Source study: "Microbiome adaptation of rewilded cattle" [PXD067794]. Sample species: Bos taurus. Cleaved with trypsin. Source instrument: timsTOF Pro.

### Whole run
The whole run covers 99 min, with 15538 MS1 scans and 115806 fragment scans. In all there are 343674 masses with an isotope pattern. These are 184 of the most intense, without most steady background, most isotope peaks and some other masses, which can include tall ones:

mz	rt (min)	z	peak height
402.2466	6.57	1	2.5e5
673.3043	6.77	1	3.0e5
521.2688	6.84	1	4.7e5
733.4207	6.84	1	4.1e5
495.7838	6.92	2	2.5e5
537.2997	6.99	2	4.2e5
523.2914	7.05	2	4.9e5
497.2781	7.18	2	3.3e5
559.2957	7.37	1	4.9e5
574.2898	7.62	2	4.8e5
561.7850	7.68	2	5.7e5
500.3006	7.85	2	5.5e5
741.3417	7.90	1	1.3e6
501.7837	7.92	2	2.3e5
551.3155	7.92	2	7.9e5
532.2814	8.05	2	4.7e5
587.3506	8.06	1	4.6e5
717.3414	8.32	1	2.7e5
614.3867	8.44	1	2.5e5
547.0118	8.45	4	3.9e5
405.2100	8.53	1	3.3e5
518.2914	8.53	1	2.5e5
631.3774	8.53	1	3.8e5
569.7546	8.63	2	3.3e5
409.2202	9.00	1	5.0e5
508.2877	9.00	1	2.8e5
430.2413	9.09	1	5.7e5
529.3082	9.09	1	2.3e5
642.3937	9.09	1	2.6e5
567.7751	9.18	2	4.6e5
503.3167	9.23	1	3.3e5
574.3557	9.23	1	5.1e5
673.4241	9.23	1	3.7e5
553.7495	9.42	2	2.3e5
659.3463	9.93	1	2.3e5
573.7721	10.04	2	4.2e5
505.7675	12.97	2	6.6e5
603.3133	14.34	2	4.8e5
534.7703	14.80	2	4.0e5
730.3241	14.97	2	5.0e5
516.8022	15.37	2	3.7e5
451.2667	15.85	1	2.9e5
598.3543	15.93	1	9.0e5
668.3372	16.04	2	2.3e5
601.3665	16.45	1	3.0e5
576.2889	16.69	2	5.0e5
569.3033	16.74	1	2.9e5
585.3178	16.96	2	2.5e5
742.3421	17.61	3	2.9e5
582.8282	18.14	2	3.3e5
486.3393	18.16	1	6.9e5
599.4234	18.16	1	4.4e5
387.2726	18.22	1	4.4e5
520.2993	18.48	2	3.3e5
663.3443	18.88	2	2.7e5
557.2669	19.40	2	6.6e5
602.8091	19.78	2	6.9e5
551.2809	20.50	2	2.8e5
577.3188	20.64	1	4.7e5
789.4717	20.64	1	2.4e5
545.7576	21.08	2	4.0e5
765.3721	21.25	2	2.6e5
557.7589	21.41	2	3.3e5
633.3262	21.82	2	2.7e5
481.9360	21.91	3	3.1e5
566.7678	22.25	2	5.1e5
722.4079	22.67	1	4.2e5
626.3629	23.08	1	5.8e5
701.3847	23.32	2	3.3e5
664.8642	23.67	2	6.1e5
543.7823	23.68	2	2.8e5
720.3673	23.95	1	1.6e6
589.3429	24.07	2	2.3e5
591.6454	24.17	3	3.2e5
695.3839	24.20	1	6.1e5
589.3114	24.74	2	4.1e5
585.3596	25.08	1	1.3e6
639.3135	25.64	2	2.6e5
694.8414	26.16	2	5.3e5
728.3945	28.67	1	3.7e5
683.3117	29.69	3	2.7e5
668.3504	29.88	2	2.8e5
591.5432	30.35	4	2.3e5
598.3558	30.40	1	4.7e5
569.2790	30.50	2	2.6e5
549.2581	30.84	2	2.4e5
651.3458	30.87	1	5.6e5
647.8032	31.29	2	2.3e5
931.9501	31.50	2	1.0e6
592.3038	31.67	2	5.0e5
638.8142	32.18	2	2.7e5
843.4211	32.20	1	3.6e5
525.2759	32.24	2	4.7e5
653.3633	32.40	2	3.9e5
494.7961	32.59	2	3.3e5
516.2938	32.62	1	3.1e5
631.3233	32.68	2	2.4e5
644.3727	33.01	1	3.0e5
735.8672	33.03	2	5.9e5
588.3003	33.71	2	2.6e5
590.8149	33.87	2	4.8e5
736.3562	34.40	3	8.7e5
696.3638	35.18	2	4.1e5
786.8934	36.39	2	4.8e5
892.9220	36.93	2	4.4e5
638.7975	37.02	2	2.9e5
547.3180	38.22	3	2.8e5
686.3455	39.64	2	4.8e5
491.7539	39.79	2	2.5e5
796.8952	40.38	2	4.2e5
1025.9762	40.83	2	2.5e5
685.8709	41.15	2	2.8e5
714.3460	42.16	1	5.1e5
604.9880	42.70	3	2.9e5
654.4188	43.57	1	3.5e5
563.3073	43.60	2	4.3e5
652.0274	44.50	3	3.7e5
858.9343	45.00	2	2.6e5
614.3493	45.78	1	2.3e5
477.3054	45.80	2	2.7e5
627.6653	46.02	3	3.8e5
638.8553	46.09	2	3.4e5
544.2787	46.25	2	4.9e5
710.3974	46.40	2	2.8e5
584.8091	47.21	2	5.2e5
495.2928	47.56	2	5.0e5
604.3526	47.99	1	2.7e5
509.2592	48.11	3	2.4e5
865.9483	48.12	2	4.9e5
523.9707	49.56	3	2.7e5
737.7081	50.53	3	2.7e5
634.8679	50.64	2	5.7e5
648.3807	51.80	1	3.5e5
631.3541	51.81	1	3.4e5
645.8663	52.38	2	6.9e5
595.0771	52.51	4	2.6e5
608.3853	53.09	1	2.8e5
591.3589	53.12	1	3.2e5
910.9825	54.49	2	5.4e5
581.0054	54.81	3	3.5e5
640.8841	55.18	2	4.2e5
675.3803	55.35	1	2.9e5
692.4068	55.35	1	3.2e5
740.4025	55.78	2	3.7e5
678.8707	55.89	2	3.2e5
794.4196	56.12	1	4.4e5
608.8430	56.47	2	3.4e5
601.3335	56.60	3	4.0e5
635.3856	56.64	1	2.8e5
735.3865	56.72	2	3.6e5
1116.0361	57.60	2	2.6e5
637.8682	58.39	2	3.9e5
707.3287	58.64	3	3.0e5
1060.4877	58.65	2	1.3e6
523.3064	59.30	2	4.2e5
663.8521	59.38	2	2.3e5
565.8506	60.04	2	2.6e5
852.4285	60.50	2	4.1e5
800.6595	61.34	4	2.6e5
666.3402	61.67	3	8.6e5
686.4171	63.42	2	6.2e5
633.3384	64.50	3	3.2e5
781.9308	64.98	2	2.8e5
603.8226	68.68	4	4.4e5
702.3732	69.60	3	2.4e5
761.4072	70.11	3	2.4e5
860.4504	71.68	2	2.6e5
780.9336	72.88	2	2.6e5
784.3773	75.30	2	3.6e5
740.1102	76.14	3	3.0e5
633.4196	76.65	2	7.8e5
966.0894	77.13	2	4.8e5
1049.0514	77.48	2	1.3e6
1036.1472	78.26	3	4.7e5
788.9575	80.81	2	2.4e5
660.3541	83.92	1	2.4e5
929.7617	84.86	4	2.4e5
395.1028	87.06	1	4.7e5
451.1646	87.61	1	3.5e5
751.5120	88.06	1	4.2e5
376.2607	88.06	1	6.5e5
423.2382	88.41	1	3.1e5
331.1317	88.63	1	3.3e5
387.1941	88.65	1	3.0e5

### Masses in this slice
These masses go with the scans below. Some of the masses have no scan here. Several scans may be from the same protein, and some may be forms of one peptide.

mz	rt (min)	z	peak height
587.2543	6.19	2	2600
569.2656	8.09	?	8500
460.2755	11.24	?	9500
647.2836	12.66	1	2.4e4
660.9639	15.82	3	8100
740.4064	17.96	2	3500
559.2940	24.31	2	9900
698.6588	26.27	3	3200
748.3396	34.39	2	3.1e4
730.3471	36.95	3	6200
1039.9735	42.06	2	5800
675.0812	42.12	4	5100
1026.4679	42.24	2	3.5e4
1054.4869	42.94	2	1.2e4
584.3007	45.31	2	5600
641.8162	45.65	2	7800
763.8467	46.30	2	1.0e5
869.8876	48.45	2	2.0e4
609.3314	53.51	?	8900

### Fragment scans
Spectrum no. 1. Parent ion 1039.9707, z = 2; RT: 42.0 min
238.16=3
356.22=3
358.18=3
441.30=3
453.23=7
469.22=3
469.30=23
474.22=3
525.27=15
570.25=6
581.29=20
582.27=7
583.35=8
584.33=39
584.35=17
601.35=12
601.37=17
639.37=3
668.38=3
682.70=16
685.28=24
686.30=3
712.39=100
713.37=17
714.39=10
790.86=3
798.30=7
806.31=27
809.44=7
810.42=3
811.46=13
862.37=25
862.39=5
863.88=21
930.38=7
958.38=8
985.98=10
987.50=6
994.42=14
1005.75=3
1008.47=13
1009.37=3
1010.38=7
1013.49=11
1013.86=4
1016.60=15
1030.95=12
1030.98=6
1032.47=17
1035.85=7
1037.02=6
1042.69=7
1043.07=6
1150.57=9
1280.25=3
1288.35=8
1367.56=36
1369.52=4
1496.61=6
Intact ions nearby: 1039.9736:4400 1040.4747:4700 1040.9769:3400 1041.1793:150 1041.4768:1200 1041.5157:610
Annotation: b_3 at 356.22 | b_4 at 469.30 | y_4 at 474.22 | b_5 at 584.33 | y_6 at 686.30 | b_6 at 712.39 | b_7 at 809.44 | y_15++ at 862.37 | y_8 at 930.38 | precursor-H2O++ at 1030.98 | y_12 at 1367.56
Possible sequences:
#1 LLELDQPPQDDEDPDSPK[Formyl] 0.20
#2 LLELDQPPQDDEDPDS[Formyl]PK 0.15

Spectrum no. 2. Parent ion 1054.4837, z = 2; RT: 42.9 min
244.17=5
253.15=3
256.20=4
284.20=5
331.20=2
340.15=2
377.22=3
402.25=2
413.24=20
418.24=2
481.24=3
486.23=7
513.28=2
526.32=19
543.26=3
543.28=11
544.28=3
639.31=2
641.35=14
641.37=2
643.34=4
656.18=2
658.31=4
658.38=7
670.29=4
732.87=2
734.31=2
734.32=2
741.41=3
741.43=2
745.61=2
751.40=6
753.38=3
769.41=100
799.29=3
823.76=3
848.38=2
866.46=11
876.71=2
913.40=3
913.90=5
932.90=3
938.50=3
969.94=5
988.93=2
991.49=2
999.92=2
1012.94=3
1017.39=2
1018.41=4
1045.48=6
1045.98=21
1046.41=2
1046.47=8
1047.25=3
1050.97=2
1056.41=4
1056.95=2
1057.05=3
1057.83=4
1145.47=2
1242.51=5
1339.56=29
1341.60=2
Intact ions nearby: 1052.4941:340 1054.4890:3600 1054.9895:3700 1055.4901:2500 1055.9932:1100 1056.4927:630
Annotation: a_2 at 256.20 | b_2 at 284.20 | y_3 at 331.20 | b_3 at 413.24 | b_4 at 526.32 | y_5 at 543.28 | b_5 at 641.35 | y_6 at 658.31 | y_12++ at 670.29 | y_13++ at 734.32 | b_6-H2O at 751.40 | b_6 at 769.41 | y_15++ at 848.38 | b_7 at 866.46 | y_9 at 1017.39 | precursor-H2O++ at 1045.48 | precursor-NH3++ at 1045.98 | y_10 at 1145.47 | y_11 at 1242.51 | y_12 at 1339.56
Possible sequences:
#1 [Carbamidomethyl]-LLELDQPPQDDEDPDSPK 0.75

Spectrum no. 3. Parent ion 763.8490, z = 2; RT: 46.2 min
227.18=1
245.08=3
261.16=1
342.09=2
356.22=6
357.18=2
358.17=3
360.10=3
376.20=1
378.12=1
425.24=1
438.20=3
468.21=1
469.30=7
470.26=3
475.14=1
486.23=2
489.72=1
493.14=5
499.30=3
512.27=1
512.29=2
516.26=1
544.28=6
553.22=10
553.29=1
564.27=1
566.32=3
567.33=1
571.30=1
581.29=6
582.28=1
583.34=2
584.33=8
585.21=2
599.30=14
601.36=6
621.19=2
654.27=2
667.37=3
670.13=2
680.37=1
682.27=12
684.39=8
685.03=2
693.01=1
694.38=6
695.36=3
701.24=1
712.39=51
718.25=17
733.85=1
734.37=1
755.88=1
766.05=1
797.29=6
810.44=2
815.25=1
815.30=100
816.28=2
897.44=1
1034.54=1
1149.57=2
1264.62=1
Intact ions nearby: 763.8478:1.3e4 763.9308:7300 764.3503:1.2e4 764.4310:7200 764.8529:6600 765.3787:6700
Annotation: b_2 at 227.18 | y_2-H2O at 245.08 | b_3 at 356.22 | y_3-H2O at 360.10 | y_3 at 378.12 | int DQPP at 438.20 | b_4 at 469.30 | y_4 at 493.14 | int PPQDD at 553.22 | b_5-H2O at 566.32 | b_5 at 584.33 | y_5 at 621.19 | int PPQDDE at 682.27 | a_6 at 684.39 | b_6-H2O at 694.38 | b_6-NH3 at 695.36 | b_6 at 712.39 | y_6 at 718.25 | y_7-H2O at 797.29 | y_7 at 815.30 | b_9 at 1034.54 | b_10 at 1149.57 | b_11 at 1264.62
Possible sequences:
#1 LLELDQPPQDDED 0.99

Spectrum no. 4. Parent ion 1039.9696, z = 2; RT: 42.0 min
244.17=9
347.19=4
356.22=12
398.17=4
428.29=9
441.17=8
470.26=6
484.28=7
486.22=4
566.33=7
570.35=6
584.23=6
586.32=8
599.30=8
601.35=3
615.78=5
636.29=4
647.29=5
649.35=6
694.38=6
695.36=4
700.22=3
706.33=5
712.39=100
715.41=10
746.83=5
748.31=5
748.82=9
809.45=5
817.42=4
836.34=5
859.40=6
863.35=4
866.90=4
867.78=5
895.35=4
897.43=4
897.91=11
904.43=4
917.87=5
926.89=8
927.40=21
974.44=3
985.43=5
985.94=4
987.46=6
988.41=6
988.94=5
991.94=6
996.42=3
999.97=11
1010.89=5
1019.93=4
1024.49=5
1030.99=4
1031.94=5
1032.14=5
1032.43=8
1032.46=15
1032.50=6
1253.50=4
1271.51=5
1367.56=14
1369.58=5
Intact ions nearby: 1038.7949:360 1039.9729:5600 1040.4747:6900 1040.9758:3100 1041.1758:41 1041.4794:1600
Annotation: b_3 at 356.22 | int ELDQ at 486.22 | b_6-H2O at 694.38 | b_6-NH3 at 695.36 | b_6 at 712.39 | y_13++ at 748.31 | b_7 at 809.45 | y_16++ at 926.89 | y_12 at 1367.56
Possible sequences:
#1 LLELDQPPQDDEDPDSPK[Formyl] 0.25
#2 LLELDQPPQDDEDPDS[Formyl]PK 0.10

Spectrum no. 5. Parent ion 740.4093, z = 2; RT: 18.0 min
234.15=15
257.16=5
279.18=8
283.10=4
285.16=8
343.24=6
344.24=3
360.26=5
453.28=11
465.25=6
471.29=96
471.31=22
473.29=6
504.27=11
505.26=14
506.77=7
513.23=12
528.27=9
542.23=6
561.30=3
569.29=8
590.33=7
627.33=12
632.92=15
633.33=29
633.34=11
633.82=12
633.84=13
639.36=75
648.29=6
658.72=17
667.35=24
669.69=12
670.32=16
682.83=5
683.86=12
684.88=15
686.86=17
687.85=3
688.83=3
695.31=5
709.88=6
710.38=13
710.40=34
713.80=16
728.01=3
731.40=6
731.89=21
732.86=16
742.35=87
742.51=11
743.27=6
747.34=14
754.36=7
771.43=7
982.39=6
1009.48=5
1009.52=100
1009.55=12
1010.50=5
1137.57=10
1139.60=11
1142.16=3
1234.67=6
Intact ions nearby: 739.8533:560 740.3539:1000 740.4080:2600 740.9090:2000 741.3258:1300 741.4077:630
Annotation: int KQ at 257.16 | b_3 at 343.24 | b_4-H2O at 453.28 | b_4 at 471.29 | y_9++ at 505.26 | y_10++ at 569.29 | y_11++ at 633.34 | y_11++ 13C at 633.84 | y_6 at 639.36 | y_12++ at 683.86 | y_7 at 710.40 | precursor-H2O++ at 731.40 | precursor-NH3++ at 731.89 | y_9 at 1009.52 | y_10 at 1137.57 | b_11 at 1234.67
Possible sequences:
#1 ITKQPW[Oxidation]APPQAAR 0.70
#2 ITKQP[Oxidation]WAPPQAAR 0.05

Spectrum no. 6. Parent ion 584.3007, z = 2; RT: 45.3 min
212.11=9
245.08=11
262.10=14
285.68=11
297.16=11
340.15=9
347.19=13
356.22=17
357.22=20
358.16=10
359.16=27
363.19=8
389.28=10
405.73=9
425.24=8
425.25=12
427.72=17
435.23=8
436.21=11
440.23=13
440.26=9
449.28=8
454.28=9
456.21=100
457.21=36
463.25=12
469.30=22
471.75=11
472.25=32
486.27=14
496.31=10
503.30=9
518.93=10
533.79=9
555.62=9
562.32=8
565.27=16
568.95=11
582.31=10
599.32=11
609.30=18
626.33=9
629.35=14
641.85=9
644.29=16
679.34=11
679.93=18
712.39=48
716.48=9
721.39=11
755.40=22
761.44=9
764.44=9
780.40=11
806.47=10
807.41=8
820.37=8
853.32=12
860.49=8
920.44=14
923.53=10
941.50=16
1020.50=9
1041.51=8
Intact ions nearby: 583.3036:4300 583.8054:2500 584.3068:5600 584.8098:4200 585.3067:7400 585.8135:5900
Against scan 3, the neutral mass is about 359.10 Da lighter. Shared peaks include that scan's b_3, b_4 and b_6. Moved by the same mass: scan 3's y_5 to 262.10 (y_2 here), y_6 to 359.16 (y_3 here), y_7 to 456.21 (y_4 here).
Annotation: y_2-NH3 at 245.08 | y_2 at 262.10 | b_3 at 356.22 | y_3 at 359.16 | y_4 at 456.21 | b_4 at 469.30 | b_6 at 712.39
Possible sequences:
#1 LLELDQPPQD 0.99

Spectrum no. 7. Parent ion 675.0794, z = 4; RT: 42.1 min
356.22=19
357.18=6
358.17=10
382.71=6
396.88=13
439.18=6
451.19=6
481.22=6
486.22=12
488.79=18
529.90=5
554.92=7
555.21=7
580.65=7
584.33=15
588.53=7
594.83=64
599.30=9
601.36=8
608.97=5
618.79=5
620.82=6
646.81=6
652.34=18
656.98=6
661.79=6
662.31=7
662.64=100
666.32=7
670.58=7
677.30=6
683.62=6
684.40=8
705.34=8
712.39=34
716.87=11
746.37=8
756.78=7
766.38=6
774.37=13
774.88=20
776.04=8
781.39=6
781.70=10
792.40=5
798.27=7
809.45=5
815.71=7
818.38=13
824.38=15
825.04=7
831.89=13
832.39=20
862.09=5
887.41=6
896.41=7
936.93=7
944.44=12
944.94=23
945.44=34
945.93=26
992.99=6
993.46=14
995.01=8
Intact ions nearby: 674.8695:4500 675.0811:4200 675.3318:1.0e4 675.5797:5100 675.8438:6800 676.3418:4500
Against scan 3, this peptide measures about 1170.61 Da heavier. Recurring here: that scan's b_3, b_5 and b_6.
Annotation: b_3 at 356.22 | int LDQ at 357.18 | y_10+++ at 396.88 | int PPQ[Deamidated]D at 439.18 | int ELDQ at 486.22 | y_8++ at 488.79 | y_14+++ at 554.92 | b_5 at 584.33 | y_10++ at 594.83 | y_22++++ at 646.81 | y_11++ at 652.34 | y_17+++ at 662.64 | precursor-H2O++++ at 670.58 | y_18+++ at 705.34 | b_6 at 712.39 | y_12++ at 716.87 | y_13++ at 774.37 | y_13++ 13C at 774.88 | b_7-NH3 at 792.40 | b_7 at 809.45 | y_21+++ at 824.38 | y_14++ at 831.89 | y_14++ 13C at 832.39 | y_22+++ at 862.09 | y_15-H2O++ at 887.41 | y_15++ at 896.41 | y_16++ at 944.94 | y_16++ 13C at 945.44 | y_17++ at 993.46
Possible sequences:
#1 LLELDQPPQ[Deamidated]DDEDPDSPKRVSFR 0.98

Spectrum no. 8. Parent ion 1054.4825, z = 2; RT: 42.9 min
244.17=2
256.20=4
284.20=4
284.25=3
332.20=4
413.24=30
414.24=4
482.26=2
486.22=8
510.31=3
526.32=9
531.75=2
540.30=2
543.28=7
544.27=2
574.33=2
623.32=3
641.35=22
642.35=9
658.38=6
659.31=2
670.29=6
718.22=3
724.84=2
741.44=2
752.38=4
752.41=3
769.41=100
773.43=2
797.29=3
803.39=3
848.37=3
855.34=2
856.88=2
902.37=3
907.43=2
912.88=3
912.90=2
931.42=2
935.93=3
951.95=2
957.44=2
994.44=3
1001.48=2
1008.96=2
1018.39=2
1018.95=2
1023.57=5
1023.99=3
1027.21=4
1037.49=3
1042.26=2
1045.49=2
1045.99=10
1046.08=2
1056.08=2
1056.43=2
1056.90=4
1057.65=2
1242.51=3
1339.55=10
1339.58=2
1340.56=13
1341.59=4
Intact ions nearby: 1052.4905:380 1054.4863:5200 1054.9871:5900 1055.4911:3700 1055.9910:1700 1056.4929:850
Annotation: y_2 at 244.17 | a_2 at 256.20 | b_2 at 284.20 | b_3 at 413.24 | int ELDQ at 486.22 | b_4 at 526.32 | y_5 at 543.28 | b_5 at 641.35 | y_12++ at 670.29 | b_6-NH3 at 752.38 | b_6 at 769.41 | y_15++ at 848.37 | y_8 at 902.37 | y_16++ at 912.90 | precursor-H2O++ at 1045.49 | precursor-NH3++ at 1045.99 | y_11 at 1242.51 | y_12 at 1339.55 | y_12 13C at 1340.56
Possible sequences:
#1 [Carbamidomethyl]-LLELDQPPQDDEDPDSPK 0.75

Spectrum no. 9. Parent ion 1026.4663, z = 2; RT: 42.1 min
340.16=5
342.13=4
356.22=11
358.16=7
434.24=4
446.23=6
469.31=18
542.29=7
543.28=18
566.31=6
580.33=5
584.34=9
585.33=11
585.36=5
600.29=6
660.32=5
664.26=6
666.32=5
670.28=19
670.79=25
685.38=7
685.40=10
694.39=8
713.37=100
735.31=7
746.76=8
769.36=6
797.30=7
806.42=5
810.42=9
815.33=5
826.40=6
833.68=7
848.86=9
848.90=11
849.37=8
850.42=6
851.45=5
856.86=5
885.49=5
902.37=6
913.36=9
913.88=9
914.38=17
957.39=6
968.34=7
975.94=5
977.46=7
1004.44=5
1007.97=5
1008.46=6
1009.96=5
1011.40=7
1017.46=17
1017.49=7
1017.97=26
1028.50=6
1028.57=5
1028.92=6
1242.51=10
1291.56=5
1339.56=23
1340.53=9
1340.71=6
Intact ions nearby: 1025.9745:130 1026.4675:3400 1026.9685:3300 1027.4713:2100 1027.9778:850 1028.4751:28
Compared with scan 3, the neutral mass is about 525.23 Da heavier. The peaks in common include that scan's b_3, b_4 and b_5.
Annotation: int DQ[Deamidated]P at 342.13 | b_3 at 356.22 | y_4 at 446.23 | b_4 at 469.31 | y_5 at 543.28 | b_5-H2O at 566.31 | b_5 at 584.34 | y_12++ at 670.28 | y_12++ 13C at 670.79 | a_6 at 685.38 | b_6 at 713.37 | b_7 at 810.42 | y_15++ at 848.86 | y_8 at 902.37 | precursor-H2O++ at 1017.46 | precursor-NH3++ at 1017.97 | y_11 at 1242.51 | y_12 at 1339.56
Possible sequences:
#1 LLELDQ[Deamidated]PPQDDEDPDSPK 0.85

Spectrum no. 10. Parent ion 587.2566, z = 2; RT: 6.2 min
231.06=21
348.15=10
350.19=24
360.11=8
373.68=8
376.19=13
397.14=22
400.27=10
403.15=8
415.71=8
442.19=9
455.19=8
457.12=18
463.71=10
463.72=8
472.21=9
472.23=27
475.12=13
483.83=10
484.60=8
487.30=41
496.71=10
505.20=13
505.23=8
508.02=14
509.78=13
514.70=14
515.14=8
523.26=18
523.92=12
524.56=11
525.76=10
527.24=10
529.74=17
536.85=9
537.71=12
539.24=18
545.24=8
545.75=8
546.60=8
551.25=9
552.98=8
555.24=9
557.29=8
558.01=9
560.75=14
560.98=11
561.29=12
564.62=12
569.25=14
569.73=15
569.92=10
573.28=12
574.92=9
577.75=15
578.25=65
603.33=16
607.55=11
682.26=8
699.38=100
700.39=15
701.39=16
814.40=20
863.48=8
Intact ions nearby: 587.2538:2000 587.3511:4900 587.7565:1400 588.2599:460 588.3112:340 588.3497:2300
Annotation: b_2 at 231.06 | y_6++ at 350.19 | b_3 at 360.11 | y_3 at 400.27 | b_4-H2O at 457.12 | y_8-NH3++ at 463.71 | y_8++ at 472.23 | b_4 at 475.12 | y_4 at 487.30 | y_9++ at 529.74 | precursor-H2O++ at 578.25 | y_6 at 699.38 | y_7 at 814.40
Possible sequences:
#1 DDEDPDSPKR 0.99

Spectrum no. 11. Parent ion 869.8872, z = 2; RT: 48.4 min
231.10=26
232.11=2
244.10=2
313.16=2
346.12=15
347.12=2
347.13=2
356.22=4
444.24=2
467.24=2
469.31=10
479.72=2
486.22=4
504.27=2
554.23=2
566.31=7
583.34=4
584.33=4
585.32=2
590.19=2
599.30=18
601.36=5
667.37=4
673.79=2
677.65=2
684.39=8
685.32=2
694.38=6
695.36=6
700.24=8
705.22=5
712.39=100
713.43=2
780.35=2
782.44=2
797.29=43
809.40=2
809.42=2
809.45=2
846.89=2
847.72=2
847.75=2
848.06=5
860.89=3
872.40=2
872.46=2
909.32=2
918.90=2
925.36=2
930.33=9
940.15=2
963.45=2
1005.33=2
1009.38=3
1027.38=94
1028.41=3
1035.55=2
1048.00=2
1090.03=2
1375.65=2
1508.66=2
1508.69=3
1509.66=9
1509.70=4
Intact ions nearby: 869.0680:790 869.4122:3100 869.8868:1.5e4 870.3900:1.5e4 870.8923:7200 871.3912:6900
Compared with scan 3, the neutral mass is about 212.08 Da heavier. Recurring here: that scan's b_3, b_4, b_5 and b_6. Shifted by that mass: scan 3's y_3 to 590.19 (y_5 here), y_4 to 705.22 (y_6 here), y_6 to 930.33 (y_8 here), y_7 to 1027.38 (y_9 here).
Annotation: y_2 at 231.10 | y_3 at 346.12 | b_3 at 356.22 | b_4 at 469.31 | int ELDQ at 486.22 | b_5-H2O at 566.31 | b_5 at 584.33 | y_5 at 590.19 | a_6 at 684.39 | b_6-H2O at 694.38 | b_6-NH3 at 695.36 | int PQDDED at 700.24 | y_6 at 705.22 | b_6 at 712.39 | b_7 at 809.45 | precursor-H2O++ at 860.89 | y_8 at 930.33 | y_9-H2O at 1009.38 | y_9 at 1027.38 | b_12-H2O at 1375.65 | b_13 at 1508.66
Possible sequences:
#1 LLELDQPPQDDEDPD 0.99

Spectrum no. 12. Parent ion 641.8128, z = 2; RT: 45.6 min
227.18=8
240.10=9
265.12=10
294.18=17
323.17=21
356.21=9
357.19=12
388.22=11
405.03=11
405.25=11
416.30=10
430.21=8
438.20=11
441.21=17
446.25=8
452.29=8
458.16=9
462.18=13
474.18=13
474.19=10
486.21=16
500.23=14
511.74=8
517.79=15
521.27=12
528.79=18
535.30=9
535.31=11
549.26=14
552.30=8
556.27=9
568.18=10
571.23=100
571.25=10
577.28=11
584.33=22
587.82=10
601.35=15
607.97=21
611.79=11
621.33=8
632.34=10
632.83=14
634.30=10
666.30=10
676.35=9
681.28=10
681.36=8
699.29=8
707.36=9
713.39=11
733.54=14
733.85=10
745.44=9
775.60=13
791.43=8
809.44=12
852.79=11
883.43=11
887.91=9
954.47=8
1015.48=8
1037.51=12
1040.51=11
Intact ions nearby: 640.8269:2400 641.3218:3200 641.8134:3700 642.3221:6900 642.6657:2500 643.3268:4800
Against scan 6, this peptide measures about 115.02 Da heavier. The peaks in common include scan 6's b_3. Moved by the same mass: scan 6's b_4 to 584.33 (b_5 here), y_3 to 474.18 (y_4 here), y_4 to 571.23 (y_5 here).
Annotation: b_2 at 227.18 | int QPP at 323.17 | b_3 at 356.21 | int DQPP at 438.20 | y_4 at 474.18 | y_5 at 571.23 | b_5 at 584.33 | y_6-H2O at 681.28 | y_6 at 699.29 | b_7-H2O at 791.43 | b_7 at 809.44
Possible sequences:
#1 LLELDQPPQDD 0.99

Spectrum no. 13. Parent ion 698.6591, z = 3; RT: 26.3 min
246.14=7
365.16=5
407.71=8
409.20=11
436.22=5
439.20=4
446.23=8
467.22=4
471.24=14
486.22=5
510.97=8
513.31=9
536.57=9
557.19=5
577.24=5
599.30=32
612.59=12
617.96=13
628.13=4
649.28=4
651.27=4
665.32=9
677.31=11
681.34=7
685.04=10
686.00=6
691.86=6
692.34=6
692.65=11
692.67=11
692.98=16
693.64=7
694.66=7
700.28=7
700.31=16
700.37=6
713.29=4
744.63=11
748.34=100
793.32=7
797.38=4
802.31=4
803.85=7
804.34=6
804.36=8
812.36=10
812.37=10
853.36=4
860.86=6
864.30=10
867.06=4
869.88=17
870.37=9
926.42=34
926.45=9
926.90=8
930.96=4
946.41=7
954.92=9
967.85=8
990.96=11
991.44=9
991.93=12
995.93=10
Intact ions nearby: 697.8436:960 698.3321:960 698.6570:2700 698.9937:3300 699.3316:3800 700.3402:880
Annotation: y_7++ at 407.71 | b_4 at 471.24 | int ELDQ at 486.22 | b_5 at 599.30 | y_11++ at 651.27 | precursor-H2O+++ at 692.65 | precursor-NH3+++ at 692.98 | y_13++ at 748.34 | y_7-NH3 at 797.38 | y_14-NH3++ at 803.85 | y_14++ at 812.37 | y_15-H2O++ at 860.86 | y_15++ at 869.88 | y_16++ at 926.42 | y_17++ at 990.96
Possible sequences:
#1 LELDQPPQDDEDPDSPKR 0.90

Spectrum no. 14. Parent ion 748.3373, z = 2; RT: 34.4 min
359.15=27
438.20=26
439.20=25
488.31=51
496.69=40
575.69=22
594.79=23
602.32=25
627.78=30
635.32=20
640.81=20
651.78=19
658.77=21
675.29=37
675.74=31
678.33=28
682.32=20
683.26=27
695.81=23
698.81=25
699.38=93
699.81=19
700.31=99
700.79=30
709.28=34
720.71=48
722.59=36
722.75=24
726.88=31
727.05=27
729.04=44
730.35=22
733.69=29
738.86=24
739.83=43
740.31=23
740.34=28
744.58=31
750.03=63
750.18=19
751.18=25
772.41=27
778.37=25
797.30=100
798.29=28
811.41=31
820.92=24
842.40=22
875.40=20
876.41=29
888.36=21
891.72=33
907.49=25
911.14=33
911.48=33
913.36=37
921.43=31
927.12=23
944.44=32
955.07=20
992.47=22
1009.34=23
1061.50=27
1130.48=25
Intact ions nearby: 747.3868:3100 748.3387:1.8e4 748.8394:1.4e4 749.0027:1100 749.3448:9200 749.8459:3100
Annotation: b_4 at 438.20 | y_5 at 602.32 | y_6 at 699.38 | y_12++ at 699.81 | precursor-NH3++ at 739.83 | b_7 at 797.30
Possible sequences:
#1 PPQDDEDPDSPKR 0.30

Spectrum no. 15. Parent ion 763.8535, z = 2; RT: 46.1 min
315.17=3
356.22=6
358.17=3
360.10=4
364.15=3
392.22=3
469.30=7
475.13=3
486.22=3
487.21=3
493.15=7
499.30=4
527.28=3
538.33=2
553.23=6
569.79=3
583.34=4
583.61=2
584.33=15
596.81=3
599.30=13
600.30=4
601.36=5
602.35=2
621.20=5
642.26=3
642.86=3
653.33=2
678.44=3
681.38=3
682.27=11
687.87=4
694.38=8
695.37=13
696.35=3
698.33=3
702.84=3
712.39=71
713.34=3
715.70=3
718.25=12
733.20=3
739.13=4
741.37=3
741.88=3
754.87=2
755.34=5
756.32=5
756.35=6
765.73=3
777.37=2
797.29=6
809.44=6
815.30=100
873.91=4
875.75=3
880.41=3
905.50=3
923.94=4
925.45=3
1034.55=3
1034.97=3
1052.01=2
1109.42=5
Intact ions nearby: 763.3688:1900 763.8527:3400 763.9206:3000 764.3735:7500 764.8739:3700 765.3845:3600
The same precursor as scan 3 and at about the same time. Shared peaks include that scan's b_4, b_5, b_6, b_9, y_4, y_5, y_6 and y_7.
Annotation: b_3 at 356.22 | y_3-H2O at 360.10 | b_4 at 469.30 | y_4-H2O at 475.13 | int ELDQ at 486.22 | y_4 at 493.15 | b_5 at 584.33 | y_5 at 621.20 | int PPQDDE at 682.27 | b_6-H2O at 694.38 | b_6-NH3 at 695.37 | b_6 at 712.39 | y_6 at 718.25 | precursor-NH3++ at 755.34 | y_7-H2O at 797.29 | b_7 at 809.44 | y_7 at 815.30 | b_9 at 1034.55
Possible sequences:
#1 LLELDQPPQDDED 0.90

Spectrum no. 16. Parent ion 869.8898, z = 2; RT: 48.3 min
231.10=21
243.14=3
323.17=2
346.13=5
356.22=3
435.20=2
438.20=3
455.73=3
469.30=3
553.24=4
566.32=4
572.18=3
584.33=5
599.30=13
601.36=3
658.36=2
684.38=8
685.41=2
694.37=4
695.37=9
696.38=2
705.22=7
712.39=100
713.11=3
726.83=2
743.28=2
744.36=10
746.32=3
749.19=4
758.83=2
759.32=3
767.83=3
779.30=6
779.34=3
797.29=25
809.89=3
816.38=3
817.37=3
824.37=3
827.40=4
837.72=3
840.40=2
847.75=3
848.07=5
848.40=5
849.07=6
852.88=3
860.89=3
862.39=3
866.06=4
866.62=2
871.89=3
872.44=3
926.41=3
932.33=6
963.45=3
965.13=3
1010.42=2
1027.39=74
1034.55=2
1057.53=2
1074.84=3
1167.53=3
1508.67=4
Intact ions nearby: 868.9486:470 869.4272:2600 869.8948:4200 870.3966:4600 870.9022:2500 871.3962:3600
Same precursor as scan 11 and at about the same time. The peaks in common include scan 11's b_4, b_5, b_6, b_13, y_2, y_3, y_6 and y_9.
Annotation: y_2 at 231.10 | int QPP at 323.17 | y_3 at 346.13 | b_3 at 356.22 | b_4 at 469.30 | b_5-H2O at 566.32 | y_5-H2O at 572.18 | b_5 at 584.33 | b_6-H2O at 694.37 | b_6-NH3 at 695.37 | y_6 at 705.22 | b_6 at 712.39 | precursor-H2O++ at 860.89 | y_9 at 1027.39 | b_9 at 1034.55 | b_13 at 1508.67
Possible sequences:
#1 LLELDQPPQDDEDPD 0.99

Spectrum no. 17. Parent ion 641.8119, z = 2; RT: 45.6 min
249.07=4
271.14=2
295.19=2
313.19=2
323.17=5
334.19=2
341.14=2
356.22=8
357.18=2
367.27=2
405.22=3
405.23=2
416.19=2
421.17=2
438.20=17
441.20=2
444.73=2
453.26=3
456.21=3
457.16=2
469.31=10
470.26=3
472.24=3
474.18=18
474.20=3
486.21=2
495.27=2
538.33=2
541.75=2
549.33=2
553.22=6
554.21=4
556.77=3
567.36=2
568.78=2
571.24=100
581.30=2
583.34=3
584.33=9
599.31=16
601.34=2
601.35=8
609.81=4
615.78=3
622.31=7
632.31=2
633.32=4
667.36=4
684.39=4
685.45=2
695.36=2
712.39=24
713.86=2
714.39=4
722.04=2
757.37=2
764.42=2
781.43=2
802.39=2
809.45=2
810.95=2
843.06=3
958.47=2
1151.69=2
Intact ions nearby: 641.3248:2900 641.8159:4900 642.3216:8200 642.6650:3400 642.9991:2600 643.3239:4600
Same precursor as scan 12 and at about the same time. Recurring here: scan 12's b_3, b_5, b_7, y_4 and y_5.
Annotation: y_2 at 249.07 | int QPP at 323.17 | b_3 at 356.22 | int LDQ at 357.18 | int DQPP at 438.20 | y_4-NH3 at 457.16 | b_4 at 469.31 | y_4 at 474.18 | y_5-H2O at 553.22 | y_5-NH3 at 554.21 | y_5 at 571.24 | b_5 at 584.33 | a_6 at 684.39 | b_6-NH3 at 695.36 | b_6 at 712.39 | b_7 at 809.45
Possible sequences:
#1 LLELDQPPQDD 0.99

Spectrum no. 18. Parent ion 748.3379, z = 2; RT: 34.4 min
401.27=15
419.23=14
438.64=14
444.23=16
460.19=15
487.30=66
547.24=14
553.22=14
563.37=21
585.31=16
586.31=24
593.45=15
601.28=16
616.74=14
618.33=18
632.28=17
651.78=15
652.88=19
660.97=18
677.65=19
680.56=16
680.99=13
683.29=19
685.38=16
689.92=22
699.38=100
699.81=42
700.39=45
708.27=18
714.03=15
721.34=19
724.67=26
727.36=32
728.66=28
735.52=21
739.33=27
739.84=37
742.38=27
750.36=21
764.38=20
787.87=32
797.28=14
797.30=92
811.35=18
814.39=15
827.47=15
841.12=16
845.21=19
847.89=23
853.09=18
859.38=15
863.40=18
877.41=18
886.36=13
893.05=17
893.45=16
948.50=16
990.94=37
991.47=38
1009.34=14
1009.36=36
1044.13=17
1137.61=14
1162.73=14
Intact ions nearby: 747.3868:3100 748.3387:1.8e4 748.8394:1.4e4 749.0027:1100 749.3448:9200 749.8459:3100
Annotation: y_4 at 487.30 | b_5 at 553.22 | y_6 at 699.38 | y_12++ at 699.81 | precursor-H2O++ at 739.33 | b_7 at 797.30 | b_9 at 1009.36
Possible sequences:
#1 PPQDDEDPDSPKR 0.30

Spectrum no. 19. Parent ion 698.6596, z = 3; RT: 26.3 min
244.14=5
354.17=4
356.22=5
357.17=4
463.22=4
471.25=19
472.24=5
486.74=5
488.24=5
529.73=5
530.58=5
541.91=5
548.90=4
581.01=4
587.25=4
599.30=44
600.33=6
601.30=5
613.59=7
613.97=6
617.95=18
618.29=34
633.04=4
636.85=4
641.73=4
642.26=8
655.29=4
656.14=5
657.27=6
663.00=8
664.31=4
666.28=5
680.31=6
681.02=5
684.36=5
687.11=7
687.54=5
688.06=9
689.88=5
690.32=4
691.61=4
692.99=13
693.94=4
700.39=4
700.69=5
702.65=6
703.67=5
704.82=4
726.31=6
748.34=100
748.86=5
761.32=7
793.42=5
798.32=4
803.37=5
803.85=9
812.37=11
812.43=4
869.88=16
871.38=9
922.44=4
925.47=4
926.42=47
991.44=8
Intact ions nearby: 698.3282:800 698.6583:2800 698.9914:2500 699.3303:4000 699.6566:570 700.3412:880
The same precursor as scan 13 and at about the same time. Shared peaks include that scan's b_4, b_5, y_13++, y_14++, y_15++ and y_16++.
Annotation: b_3 at 356.22 | y_8-H2O++ at 463.22 | b_4 at 471.25 | y_9++ at 529.73 | y_10++ at 587.25 | b_5 at 599.30 | y_16+++ at 617.95 | y_16+++ 13C at 618.29 | precursor-NH3+++ at 692.99 | y_13++ at 748.34 | b_7 at 793.42 | y_14-H2O++ at 803.37 | y_14-NH3++ at 803.85 | y_14++ at 812.37 | y_15++ at 869.88 | y_16++ at 926.42
Possible sequences:
#1 LELDQPPQDDEDPDSPKR 0.75

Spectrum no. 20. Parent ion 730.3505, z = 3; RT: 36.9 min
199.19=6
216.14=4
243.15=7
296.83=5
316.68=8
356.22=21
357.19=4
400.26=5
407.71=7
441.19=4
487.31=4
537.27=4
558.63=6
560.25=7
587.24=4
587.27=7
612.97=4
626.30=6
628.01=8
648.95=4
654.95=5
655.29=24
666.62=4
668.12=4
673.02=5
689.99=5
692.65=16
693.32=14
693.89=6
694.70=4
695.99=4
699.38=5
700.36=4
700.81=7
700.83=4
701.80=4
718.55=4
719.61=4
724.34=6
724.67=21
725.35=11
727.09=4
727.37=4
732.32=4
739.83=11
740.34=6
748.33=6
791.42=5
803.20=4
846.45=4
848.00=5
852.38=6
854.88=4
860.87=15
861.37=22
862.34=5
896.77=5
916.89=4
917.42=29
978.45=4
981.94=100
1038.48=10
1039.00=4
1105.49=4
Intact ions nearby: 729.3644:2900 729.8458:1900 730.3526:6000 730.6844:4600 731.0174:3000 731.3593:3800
Compared with scan 13, the neutral mass is about 95.07 Da heavier. Recurring here: that scan's y_7++ and y_13++. Moved by the same mass, divided by the ion's charge: scan 13's y_15++ to 917.42 (y_16++ here), y_17++ to 1038.48 (y_18++ here).
Annotation: b_3 at 356.22 | y_3 at 400.26 | y_7++ at 407.71 | y_4 at 487.31 | y_18+++ at 692.65 | y_6 at 699.38 | precursor-H2O+++ at 724.34 | precursor-NH3+++ at 724.67 | y_13-NH3++ at 739.83 | y_13++ at 748.33 | b_7 at 791.42 | y_15++ at 860.87 | y_15++ 13C at 861.37 | y_16++ at 917.42 | y_17++ at 981.94 | y_18++ at 1038.48
Possible sequences:
#1 LLELD[Dehydrated]QPPQDDEDPDSPKR 0.70
#2 LLELDQPPQDDE[Dehydrated]DPDSPKR 0.05
#3 LLELDQPPQD[Dehydrated]DEDPDSPKR 0.05
#4 LLELDQPPQDD[Dehydrated]EDPDSPKR 0.05

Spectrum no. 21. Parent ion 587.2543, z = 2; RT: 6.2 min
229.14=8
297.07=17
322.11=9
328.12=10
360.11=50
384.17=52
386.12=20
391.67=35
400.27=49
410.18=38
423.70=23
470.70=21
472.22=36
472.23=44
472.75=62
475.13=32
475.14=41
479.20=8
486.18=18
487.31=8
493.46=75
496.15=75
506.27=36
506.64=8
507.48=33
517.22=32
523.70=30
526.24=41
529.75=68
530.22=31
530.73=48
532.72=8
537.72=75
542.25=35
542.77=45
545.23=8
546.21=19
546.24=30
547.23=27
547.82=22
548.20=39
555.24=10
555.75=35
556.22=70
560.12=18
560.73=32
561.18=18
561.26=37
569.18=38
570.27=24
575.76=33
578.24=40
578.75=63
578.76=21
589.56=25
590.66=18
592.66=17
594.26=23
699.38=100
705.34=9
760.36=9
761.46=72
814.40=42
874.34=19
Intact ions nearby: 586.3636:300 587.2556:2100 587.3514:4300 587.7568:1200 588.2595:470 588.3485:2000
The same precursor as scan 10 and at about the same time. Shared peaks include scan 10's b_3, b_4, y_3, y_4, y_6, y_7, y_8++ and y_9++.
Annotation: int DPD at 328.12 | b_3 at 360.11 | y_3 at 400.27 | y_8++ at 472.22 | b_4 at 475.13 | y_4 at 487.31 | y_9++ at 529.75 | precursor-H2O++ at 578.24 | precursor-NH3++ at 578.75 | y_6 at 699.38 | y_7 at 814.40
Possible sequences:
#1 DDEDPDSPKR 0.99

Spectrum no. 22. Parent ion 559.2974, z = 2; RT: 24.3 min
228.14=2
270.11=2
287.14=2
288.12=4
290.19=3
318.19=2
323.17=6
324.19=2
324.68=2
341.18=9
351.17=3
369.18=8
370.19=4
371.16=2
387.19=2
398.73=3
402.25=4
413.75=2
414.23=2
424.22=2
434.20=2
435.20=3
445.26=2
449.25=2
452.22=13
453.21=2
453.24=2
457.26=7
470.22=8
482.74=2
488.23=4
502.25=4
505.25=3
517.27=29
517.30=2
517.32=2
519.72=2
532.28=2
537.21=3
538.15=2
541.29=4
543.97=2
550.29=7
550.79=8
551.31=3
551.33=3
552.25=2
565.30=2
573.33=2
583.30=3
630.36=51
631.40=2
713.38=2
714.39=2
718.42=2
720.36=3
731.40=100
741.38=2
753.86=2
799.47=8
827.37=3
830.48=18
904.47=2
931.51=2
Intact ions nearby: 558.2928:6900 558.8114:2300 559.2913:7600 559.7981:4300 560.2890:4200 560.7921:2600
Annotation: int QV at 228.14 | b_3-H2O at 270.11 | b_3 at 288.12 | b_4-H2O at 369.18 | b_4 at 387.19 | y_3 at 402.25 | y_8-H2O++ at 457.26 | b_5-H2O at 470.22 | b_5 at 488.23 | y_4 at 517.27 | precursor-H2O++ at 550.29 | precursor-NH3++ at 550.79 | b_6-H2O at 583.30 | y_5 at 630.36 | y_6-H2O at 713.38 | y_6 at 731.40 | b_8-NH3 at 827.37 | y_7 at 830.48 | y_8 at 931.51
Possible sequences:
#1 EGTVTLDQVR 0.99

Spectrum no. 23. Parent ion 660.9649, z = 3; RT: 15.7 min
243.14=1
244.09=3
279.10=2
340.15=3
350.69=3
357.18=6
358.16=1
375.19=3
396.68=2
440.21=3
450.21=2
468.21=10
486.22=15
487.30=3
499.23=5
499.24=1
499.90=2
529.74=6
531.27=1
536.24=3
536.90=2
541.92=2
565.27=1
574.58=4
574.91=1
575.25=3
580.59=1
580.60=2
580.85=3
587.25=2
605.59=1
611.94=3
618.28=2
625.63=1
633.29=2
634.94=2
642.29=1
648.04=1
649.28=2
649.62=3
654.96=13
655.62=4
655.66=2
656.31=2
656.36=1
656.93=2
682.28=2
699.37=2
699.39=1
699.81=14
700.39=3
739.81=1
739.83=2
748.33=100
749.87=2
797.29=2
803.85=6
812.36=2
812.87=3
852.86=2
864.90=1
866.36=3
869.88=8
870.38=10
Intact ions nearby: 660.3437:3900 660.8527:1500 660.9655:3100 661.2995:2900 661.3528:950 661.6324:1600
Relative to scan 13, this peptide measures about 113.08 Da lighter. Shared peaks include scan 13's y_13++, y_14++ and y_15++. Moved by the same mass: that scan's b_4 to 358.16 (b_3 here), b_5 to 486.22 (b_4 here).
Annotation: b_2 at 243.14 | int DQ at 244.09 | b_3-H2O at 340.15 | b_3 at 358.16 | b_4-H2O at 468.21 | b_4 at 486.22 | y_4 at 487.30 | y_9++ at 529.74 | y_14+++ at 541.92 | b_5-H2O at 565.27 | y_10++ at 587.25 | y_11-H2O++ at 642.29 | precursor-H2O+++ at 654.96 | y_6 at 699.39 | y_12++ at 699.81 | y_13-NH3++ at 739.83 | y_13++ at 748.33 | y_14-NH3++ at 803.85 | y_14++ at 812.36 | y_14++ 13C at 812.87 | y_15++ at 869.88 | y_15++ 13C at 870.38
Possible sequences:
#1 ELDQPPQDDEDPDSPKR 0.99

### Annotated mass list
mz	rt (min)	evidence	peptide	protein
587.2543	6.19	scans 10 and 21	DDEDPDSPKR	CATHL1
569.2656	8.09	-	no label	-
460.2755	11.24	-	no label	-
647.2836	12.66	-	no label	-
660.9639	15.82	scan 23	ELDQPPQDDEDPDSPKR	CATHL1
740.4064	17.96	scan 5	ITKQPW[Oxidation]APPQAAR (uncertain)	CATHL1, if the peptide is right
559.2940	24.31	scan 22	EGTVTLDQVR	CATHL1
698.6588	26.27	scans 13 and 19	LELDQPPQDDEDPDSPKR	CATHL1
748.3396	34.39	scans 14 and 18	PPQDDEDPDSPKR (only a guess)	CATHL1, if the peptide is right
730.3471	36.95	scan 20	LLELD[Dehydrated]QPPQDDEDPDSPKR (site uncertain)	CATHL1
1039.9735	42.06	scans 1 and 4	LLELDQPPQDDEDPDSPK[Formyl] (only a guess)	CATHL1, if the peptide is right
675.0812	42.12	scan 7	LLELDQPPQ[Deamidated]DDEDPDSPKRVSFR	CATHL1
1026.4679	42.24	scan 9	LLELDQ[Deamidated]PPQDDEDPDSPK	CATHL1
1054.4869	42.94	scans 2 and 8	[Carbamidomethyl]-LLELDQPPQDDEDPDSPK (uncertain)	CATHL1, if the peptide is right
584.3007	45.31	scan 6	LLELDQPPQD	CATHL1
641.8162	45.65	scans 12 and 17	LLELDQPPQDD	CATHL1
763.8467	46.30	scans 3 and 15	LLELDQPPQDDED	CATHL1
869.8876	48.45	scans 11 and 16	LLELDQPPQDDEDPD	CATHL1
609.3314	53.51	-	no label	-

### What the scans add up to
- Scans 3, 6, 7, 9, 10, 11, 12, 13, 15, 16, 17, 20, 21, 22 and 23: 11 peptides of Cathelicidin-1 (CATHL1, P22226). These scans cover residues 57-79 and 108-117 of its 155 residues. Scans 1, 2, 4, 5, 8, 14, 18 and 19 may belong here too.